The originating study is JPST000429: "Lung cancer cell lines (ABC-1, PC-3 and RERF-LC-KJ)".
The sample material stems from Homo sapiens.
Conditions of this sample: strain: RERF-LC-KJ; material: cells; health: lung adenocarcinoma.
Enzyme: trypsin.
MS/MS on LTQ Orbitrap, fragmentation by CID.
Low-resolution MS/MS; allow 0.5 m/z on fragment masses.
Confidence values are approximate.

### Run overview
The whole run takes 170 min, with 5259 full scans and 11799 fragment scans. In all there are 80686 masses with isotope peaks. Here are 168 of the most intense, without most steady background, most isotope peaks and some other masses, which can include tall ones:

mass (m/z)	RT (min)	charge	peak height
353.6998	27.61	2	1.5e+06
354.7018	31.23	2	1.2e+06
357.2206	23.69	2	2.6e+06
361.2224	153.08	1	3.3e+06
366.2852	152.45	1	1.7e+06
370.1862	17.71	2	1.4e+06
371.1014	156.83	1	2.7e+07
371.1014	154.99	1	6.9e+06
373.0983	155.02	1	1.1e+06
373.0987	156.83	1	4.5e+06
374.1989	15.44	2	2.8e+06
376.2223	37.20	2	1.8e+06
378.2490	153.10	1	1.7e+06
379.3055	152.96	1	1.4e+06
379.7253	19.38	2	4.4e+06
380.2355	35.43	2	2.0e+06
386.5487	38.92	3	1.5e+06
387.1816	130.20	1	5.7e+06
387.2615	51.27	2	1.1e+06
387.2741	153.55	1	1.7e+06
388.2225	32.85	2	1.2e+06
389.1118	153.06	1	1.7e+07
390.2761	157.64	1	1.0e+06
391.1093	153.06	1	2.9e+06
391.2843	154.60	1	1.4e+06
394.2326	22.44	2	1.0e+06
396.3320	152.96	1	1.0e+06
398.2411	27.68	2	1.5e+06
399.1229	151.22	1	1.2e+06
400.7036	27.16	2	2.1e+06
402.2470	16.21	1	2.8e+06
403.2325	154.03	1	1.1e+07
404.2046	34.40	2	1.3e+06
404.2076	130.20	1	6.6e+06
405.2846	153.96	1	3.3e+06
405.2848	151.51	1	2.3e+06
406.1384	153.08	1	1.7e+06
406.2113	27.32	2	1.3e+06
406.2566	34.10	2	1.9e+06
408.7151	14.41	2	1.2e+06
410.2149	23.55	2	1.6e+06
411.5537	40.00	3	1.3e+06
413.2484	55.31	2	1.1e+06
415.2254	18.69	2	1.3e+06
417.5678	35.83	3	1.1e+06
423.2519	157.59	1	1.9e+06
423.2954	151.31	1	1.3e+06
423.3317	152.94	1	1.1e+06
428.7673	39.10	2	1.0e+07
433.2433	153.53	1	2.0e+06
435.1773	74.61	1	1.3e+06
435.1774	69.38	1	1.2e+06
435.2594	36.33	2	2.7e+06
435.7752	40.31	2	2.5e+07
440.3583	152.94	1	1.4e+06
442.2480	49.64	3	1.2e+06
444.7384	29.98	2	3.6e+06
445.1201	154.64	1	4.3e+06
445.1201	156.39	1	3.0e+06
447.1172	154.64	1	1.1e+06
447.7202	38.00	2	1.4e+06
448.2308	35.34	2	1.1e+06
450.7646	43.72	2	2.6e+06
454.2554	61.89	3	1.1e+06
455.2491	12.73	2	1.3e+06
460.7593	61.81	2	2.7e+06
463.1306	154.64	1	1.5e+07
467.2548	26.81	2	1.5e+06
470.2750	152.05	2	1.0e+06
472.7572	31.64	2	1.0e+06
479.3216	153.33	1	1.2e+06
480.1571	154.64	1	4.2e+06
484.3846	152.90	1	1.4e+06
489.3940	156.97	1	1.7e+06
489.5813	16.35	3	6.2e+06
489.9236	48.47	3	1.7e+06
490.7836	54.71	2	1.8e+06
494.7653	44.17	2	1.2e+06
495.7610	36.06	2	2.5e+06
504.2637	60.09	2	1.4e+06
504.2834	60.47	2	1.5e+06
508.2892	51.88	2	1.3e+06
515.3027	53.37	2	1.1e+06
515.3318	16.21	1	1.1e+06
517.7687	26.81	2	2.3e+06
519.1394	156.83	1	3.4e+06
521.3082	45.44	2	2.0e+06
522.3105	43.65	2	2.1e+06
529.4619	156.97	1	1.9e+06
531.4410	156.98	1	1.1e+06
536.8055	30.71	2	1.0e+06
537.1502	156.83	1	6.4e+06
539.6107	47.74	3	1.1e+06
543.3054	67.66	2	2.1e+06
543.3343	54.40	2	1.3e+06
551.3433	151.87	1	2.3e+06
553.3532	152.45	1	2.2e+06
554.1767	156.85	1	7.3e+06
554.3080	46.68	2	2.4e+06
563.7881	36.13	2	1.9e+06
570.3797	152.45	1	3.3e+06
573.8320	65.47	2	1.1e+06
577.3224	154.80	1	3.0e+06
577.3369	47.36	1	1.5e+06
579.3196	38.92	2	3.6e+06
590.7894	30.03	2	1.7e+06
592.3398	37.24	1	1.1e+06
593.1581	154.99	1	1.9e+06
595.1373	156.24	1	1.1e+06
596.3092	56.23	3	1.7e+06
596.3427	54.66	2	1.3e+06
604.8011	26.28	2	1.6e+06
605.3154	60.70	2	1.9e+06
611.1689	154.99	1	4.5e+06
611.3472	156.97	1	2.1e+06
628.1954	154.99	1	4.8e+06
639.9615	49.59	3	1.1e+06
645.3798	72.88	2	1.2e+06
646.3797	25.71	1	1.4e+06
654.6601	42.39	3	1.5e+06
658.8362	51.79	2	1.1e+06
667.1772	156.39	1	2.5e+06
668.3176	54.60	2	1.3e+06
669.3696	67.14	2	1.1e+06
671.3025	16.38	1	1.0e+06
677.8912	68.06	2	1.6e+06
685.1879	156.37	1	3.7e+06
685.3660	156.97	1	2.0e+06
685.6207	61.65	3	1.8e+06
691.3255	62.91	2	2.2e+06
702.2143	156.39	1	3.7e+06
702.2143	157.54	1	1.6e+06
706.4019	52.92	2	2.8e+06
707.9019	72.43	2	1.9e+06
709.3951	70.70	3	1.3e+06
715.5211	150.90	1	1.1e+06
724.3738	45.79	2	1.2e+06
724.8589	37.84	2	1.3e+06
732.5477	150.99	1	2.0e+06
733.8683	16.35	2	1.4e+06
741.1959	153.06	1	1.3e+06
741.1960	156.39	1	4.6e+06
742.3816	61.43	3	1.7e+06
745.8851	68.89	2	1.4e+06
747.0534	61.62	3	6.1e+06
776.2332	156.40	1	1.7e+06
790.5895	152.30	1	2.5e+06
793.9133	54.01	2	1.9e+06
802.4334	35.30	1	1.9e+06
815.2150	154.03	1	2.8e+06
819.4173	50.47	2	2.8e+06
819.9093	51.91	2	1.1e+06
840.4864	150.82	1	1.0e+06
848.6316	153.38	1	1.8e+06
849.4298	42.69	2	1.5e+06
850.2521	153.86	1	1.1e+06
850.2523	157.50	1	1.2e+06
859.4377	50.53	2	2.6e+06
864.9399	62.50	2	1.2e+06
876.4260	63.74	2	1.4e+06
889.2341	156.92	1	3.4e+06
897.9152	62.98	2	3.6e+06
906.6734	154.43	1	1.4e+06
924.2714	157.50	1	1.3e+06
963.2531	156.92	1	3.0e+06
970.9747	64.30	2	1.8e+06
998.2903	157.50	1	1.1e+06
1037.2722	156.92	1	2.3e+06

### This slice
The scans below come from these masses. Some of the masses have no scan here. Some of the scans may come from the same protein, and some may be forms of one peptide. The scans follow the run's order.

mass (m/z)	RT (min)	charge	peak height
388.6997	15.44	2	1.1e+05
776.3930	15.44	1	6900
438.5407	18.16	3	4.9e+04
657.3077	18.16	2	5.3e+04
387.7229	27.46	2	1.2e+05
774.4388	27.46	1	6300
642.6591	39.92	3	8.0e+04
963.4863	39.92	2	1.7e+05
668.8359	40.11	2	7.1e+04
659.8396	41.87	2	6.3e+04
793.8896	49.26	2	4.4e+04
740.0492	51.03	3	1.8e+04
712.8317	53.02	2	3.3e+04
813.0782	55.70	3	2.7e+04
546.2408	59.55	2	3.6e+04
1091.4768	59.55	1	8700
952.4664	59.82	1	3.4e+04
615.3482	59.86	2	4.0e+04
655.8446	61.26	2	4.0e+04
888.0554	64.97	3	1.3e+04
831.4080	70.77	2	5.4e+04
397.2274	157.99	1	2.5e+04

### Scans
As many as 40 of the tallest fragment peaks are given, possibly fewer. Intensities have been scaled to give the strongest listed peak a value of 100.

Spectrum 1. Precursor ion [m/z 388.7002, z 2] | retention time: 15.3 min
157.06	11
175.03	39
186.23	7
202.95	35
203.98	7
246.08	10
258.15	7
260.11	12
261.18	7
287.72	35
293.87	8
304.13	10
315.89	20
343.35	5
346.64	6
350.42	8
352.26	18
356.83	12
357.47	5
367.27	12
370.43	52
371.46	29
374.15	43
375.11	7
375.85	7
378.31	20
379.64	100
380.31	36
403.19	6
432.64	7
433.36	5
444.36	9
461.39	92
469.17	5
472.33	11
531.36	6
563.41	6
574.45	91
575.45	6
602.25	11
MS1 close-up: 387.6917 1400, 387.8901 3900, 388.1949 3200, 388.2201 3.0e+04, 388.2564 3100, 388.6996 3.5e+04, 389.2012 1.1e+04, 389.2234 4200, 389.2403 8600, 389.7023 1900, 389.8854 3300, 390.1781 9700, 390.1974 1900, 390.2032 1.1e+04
ID: SDLSQAR 90%
Annotation: 157.06 (y1-H2O), 175.03 (y1 or a2), 202.95 (b2), 246.08 (y2), 287.72 (y5^2+), 374.15 (y3), 379.64 (p-H2O^2+), 403.19 (b4), 574.45 (y5), 575.45 (y5 isotope), 602.25 (b6)

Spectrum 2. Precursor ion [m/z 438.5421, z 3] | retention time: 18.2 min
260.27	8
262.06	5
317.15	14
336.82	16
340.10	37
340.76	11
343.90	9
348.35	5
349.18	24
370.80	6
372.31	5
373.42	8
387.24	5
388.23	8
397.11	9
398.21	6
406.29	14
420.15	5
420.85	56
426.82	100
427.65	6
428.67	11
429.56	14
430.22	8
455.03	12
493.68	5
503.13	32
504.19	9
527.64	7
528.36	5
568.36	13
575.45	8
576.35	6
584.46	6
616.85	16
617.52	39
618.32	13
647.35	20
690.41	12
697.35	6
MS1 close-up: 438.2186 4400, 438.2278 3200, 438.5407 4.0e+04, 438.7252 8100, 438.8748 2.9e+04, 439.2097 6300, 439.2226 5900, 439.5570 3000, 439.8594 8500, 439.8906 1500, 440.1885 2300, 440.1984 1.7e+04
ID: KYM(+15.99)EENDQLK 99%
Annotation: 260.27 (y2), 340.10 (b5-H2O^2+), 349.18 (b5^2+), 388.23 (y3), 406.29 (b6^2+), 503.13 (y4), 504.19 (y4 isotope), 527.64 (b8^2+), 568.36 (b4), 575.45 (b9-H2O^2+), 617.52 (y5), 697.35 (b5)

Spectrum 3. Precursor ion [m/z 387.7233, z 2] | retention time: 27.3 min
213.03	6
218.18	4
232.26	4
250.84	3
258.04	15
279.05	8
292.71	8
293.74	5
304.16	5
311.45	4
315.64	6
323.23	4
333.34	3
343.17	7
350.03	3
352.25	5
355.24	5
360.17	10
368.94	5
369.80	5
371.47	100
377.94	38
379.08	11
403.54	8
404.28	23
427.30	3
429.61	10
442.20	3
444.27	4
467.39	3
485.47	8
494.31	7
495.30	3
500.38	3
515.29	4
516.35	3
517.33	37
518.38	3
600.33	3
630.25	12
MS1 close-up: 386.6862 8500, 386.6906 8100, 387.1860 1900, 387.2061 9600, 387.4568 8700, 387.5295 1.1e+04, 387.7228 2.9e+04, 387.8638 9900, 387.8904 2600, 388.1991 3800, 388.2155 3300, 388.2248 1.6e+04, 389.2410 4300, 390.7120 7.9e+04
ID: SGLIADAK 99%
Annotation: 218.18 (y2), 258.04 (b3), 333.34 (y3), 371.47 (b4), 404.28 (y4), 442.20 (b5), 517.33 (y5), 518.38 (y5 isotope), 630.25 (y6)

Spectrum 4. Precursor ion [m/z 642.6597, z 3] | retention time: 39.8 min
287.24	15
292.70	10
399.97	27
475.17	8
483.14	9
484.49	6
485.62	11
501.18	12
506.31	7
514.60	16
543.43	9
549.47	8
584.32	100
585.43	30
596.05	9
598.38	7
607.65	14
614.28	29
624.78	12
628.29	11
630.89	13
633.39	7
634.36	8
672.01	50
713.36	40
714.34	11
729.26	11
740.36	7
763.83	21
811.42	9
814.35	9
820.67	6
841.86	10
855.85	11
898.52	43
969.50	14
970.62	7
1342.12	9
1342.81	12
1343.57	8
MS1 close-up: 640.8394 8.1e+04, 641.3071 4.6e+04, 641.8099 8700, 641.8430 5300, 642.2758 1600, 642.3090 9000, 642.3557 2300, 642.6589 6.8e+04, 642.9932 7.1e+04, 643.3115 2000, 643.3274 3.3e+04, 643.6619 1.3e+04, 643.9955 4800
ID: TNAITLGSAQAGQEPGPGEK 99%
Annotation: 287.24 (b3), 292.70 (y6^2+), 483.14 (b5-H2O), 485.62 (y10^2+), 501.18 (b5), 514.60 (b11^2+), 543.43 (b12^2+), 549.47 (y11^2+), 584.32 (y6), 585.43 (y6 isotope), 598.38 (b13-H2O^2+), 607.65 (b13^2+), 614.28 (b6), 628.29 (y13^2+), 672.01 (b14^2+), 713.36 (y7), 714.34 (y7 isotope), 763.83 (y16^2+), 811.42 (b9-H2O or y17-H2O^2+), 820.67 (y17^2+), 855.85 (y18^2+), 898.52 (y9), 969.50 (y10), 970.62 (y10 isotope), 1342.81 (b14)

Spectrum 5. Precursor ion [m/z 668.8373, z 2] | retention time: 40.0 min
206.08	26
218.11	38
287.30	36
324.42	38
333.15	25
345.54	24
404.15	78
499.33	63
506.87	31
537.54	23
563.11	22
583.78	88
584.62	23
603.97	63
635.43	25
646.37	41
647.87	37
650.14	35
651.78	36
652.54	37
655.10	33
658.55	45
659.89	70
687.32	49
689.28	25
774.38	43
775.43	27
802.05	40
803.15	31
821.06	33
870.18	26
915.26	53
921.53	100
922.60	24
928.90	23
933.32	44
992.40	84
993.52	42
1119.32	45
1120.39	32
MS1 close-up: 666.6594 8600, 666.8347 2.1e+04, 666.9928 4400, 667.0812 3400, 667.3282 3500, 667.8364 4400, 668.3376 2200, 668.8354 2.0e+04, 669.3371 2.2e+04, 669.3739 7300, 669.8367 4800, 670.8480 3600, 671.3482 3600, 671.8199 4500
Relative to scan 3, the neutral mass is about 562.23 Da heavier. The peaks in common include that scan's y2, y3 and y4. Shifted by that mass: that scan's b4 to 933.32 (b9 here).
ID: IGC[+71.0371]AM[+15.9949]SGLIADAK 90%
Annotation: 218.11 (y2), 333.15 (y3), 404.15 (y4), 563.11 (b5), 583.78 (y11^2+), 650.14 (b6), 659.89 (p-H2O^2+), 687.32 (y7), 689.28 (b7-H2O), 774.38 (y8), 775.43 (y8 isotope), 921.53 (y9), 922.60 (y9 isotope), 933.32 (b9), 992.40 (y10), 993.52 (y10 isotope), 1119.32 (b11), 1120.39 (b11 isotope)

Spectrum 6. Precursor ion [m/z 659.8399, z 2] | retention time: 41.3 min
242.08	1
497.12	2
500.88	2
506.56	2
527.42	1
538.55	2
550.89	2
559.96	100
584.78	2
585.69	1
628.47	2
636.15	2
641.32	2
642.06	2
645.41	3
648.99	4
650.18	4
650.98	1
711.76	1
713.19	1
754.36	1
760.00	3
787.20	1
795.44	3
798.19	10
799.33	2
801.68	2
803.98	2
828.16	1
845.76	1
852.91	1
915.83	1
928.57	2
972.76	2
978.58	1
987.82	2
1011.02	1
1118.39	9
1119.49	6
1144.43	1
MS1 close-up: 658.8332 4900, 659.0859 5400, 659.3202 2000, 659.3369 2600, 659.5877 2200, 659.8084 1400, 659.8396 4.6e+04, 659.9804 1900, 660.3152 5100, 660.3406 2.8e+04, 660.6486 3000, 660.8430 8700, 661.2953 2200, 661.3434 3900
ID: TVPLIQEM(+15.99)ESR 90%
Annotation: 559.96 (y9^2+), 650.18 (y5-NH3), 795.44 (y6), 928.57 (b8), 1118.39 (y9), 1119.49 (y9 isotope)

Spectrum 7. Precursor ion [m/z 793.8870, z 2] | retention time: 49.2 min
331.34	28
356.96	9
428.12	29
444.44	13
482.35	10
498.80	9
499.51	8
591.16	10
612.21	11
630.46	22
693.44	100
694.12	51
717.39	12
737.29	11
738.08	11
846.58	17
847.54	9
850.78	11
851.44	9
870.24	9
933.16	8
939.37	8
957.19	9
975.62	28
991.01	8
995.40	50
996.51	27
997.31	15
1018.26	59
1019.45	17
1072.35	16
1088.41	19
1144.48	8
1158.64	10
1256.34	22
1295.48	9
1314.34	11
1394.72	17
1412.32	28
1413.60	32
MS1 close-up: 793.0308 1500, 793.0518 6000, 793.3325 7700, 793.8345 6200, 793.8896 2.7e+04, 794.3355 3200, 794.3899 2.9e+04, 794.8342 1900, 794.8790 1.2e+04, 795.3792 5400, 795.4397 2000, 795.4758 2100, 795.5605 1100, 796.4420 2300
ID: SNPAELEESDALGVR 99%
Annotation: 331.34 (y3), 444.44 (y4), 482.35 (b5-NH3), 612.21 (b6), 630.46 (y6), 693.44 (y13^2+), 717.39 (y7), 846.58 (y8), 847.54 (y8 isotope), 870.24 (b8), 939.37 (b9-H2O), 975.62 (y9), 1072.35 (b10), 1088.41 (y10), 1256.34 (b12), 1295.48 (b13-H2O), 1394.72 (b14-H2O)

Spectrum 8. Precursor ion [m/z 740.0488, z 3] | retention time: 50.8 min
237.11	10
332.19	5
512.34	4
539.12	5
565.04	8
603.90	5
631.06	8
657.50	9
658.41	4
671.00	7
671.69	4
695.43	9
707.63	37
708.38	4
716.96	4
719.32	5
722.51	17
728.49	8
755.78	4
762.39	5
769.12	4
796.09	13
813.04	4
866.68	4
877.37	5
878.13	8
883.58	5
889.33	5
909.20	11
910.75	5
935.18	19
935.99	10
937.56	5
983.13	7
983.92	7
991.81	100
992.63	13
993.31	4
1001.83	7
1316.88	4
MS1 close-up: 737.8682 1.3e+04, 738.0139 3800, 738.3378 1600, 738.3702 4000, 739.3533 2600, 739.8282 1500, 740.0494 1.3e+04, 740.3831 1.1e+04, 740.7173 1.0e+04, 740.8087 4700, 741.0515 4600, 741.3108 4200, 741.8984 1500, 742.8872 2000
ID: VHLDIQVGEHANNYPEIAAK 90%
Annotation: 237.11 (b2), 332.19 (b3-H2O), 565.04 (b10^2+), 657.50 (b12^2+), 707.63 (y13^2+), 796.09 (b14^2+), 877.37 (y16^2+), 909.20 (b16^2+), 935.18 (y17^2+), 991.81 (y18^2+)

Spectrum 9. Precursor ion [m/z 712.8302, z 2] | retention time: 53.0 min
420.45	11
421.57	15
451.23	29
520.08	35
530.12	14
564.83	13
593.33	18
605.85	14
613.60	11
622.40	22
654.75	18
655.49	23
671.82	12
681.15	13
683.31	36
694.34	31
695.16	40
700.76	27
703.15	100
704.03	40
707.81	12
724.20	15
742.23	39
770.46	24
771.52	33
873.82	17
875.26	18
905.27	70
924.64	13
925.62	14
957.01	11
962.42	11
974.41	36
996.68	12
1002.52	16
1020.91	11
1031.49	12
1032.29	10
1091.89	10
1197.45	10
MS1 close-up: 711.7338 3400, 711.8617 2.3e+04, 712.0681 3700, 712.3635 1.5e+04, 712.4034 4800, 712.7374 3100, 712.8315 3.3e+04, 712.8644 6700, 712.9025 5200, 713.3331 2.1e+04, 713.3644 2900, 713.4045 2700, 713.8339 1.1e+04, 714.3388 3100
ID: HIGLVYSGM(+15.99)GPDY 99%
Annotation: 451.23 (y4), 520.08 (b5), 564.83 (b11^2+), 622.40 (b12^2+), 683.31 (b6), 724.20 (y7-H2O), 742.23 (y7), 770.46 (b7), 905.27 (y8), 974.41 (b9), 1031.49 (b10), 1032.29 (b10 isotope)

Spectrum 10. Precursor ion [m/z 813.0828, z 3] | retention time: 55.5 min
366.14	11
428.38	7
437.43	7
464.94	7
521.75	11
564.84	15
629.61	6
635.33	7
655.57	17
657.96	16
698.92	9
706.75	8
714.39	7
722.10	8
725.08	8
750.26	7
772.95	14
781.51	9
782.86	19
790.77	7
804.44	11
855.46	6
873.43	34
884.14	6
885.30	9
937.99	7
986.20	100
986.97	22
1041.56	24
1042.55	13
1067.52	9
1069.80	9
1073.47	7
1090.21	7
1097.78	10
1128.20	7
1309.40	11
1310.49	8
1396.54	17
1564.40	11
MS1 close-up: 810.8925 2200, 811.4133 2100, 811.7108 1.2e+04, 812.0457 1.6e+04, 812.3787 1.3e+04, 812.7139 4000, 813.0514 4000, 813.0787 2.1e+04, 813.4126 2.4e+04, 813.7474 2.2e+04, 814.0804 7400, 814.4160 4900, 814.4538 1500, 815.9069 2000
ID: IQNDGPVTIELESPAPGTATSDPK 90%
Annotation: 437.43 (y9^2+), 564.84 (y12^2+), 629.61 (y13^2+), 655.57 (b12^2+), 698.92 (b13^2+), 750.26 (y15^2+), 782.86 (b15^2+), 855.46 (y9-H2O), 873.43 (y9), 1041.56 (y11 or y21^2+), 1067.52 (b10), 1097.78 (b22^2+), 1309.40 (b12), 1310.49 (b12 isotope), 1396.54 (b13)

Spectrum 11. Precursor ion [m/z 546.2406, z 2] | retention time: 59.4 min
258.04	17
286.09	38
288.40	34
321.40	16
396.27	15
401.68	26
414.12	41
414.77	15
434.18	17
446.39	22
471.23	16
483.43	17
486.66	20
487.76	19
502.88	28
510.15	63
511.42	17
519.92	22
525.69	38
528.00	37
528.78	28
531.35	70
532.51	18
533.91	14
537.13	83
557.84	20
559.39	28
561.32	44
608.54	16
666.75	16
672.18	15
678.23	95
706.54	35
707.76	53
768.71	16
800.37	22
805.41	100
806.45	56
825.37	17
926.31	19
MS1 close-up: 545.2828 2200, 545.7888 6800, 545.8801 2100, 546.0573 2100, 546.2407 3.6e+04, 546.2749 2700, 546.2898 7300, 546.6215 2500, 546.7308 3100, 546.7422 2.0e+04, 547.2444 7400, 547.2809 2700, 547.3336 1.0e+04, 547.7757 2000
ID: SSVQEFM(+15.99)TF 98%
Annotation: 414.12 (y3), 531.35 (b5), 532.51 (b5 isotope), 537.13 (p-H2O^2+), 561.32 (y4), 678.23 (b6), 825.37 (b7), 926.31 (b8)

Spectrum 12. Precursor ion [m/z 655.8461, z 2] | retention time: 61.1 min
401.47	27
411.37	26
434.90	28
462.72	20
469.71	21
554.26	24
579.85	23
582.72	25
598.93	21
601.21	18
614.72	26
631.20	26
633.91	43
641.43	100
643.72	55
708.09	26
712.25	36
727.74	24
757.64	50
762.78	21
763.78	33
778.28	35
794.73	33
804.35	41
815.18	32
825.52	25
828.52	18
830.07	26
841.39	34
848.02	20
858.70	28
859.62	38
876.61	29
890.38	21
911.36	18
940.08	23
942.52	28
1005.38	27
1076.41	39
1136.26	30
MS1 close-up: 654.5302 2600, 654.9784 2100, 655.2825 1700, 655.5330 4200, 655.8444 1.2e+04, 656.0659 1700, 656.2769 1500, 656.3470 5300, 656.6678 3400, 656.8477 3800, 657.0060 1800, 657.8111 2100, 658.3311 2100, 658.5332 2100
ID: SM(+15.99)AFTGDALLIR 99%
Annotation: 401.47 (y3), 554.26 (b5), 757.64 (y7), 858.70 (y8), 1005.38 (b10-H2O or y9), 1076.41 (y10)

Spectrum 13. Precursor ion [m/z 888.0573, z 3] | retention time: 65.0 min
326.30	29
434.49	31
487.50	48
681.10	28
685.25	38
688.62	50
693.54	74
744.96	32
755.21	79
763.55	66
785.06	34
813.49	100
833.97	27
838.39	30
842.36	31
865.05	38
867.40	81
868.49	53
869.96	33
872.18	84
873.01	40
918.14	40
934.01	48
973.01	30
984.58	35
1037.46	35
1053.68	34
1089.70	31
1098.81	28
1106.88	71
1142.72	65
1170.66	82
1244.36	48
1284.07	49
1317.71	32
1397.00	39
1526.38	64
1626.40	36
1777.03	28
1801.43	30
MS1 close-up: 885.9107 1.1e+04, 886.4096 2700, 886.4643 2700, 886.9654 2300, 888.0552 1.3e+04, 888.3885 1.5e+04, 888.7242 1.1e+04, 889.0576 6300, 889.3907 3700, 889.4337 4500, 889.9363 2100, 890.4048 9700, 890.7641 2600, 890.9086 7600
ID: ESFEGQM[+15.9949]TEDNIEVGIC[+71.0371]NEAGFR 90%
Annotation: 681.10 (y12-H2O^2+), 693.54 (y6), 813.49 (b14^2+), 867.40 (y7), 868.49 (y7 isotope), 1037.46 (y9), 1106.88 (b19^2+), 1142.72 (b20^2+), 1170.66 (b10 or b21^2+), 1244.36 (b22^2+)

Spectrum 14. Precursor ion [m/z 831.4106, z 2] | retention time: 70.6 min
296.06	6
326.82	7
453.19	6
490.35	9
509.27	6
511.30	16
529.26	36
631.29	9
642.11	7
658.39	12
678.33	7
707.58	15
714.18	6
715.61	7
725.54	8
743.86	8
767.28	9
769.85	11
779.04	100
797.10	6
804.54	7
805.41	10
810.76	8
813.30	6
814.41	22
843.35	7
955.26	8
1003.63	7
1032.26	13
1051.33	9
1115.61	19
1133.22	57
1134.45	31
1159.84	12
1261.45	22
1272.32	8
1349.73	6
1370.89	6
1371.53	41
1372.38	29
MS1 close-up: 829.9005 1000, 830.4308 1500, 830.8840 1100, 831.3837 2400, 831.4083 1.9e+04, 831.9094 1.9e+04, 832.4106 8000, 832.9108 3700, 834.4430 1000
ID: ELASQPDVDGFLVGGAS 90%
Annotation: 296.06 (b3-H2O), 511.30 (b5-H2O), 529.26 (b5), 955.26 (b9), 1133.22 (y12), 1261.45 (y13), 1272.32 (b12), 1371.53 (b13), 1372.38 (b13 isotope)

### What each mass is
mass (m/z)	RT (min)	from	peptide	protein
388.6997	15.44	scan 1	SDLSQAR	RAB25
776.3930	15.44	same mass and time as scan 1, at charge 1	SDLSQAR	RAB25
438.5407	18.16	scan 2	KYM(+15.99)EENDQLK	BCAP31
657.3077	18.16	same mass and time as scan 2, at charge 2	KYM(+15.99)EENDQLK	BCAP31
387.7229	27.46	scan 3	SGLIADAK	PSMA5
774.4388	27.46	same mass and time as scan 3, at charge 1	SGLIADAK	PSMA5
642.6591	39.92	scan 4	TNAITLGSAQAGQEPGPGEK	RAB25
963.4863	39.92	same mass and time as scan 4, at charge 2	TNAITLGSAQAGQEPGPGEK	RAB25
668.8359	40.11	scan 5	IGC[+71.0371]AM[+15.9949]SGLIADAK	PSMA5
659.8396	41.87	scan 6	TVPLIQEM(+15.99)ESR	NIPSNAP2
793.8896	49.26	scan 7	SNPAELEESDALGVR	IDI1
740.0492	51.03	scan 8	VHLDIQVGEHANNYPEIAAK	TMED4
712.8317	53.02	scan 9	HIGLVYSGM(+15.99)GPDY	PSMA2
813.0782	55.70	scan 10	IQNDGPVTIELESPAPGTATSDPK	DTD1
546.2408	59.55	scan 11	SSVQEFM(+15.99)TF	YKT6
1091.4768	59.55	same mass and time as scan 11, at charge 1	SSVQEFM(+15.99)TF	YKT6
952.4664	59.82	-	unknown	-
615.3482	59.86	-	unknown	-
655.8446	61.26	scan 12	SM(+15.99)AFTGDALLIR	ETHE1
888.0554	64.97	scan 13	ESFEGQM[+15.9949]TEDNIEVGIC[+71.0371]NEAGFR	PSMA2
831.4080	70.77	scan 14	ELASQPDVDGFLVGGAS	TPI1
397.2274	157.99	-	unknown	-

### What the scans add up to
- Scans 1 and 4: 2 peptides of Ras-related protein Rab-25 (RAB25, P57735). These scans cover residues 127-133 and 187-206 of its 213 residues.
- Scans 3 and 5: 2 peptides of Proteasome subunit alpha type-5 (PSMA5, P28066). These scans cover residues 74-86 of its 241 residues.
- Scans 9 and 13: 2 peptides of Proteasome subunit alpha type-2 (PSMA2, P25787). These scans cover residues 71-83 and 197-219 of its 234 residues.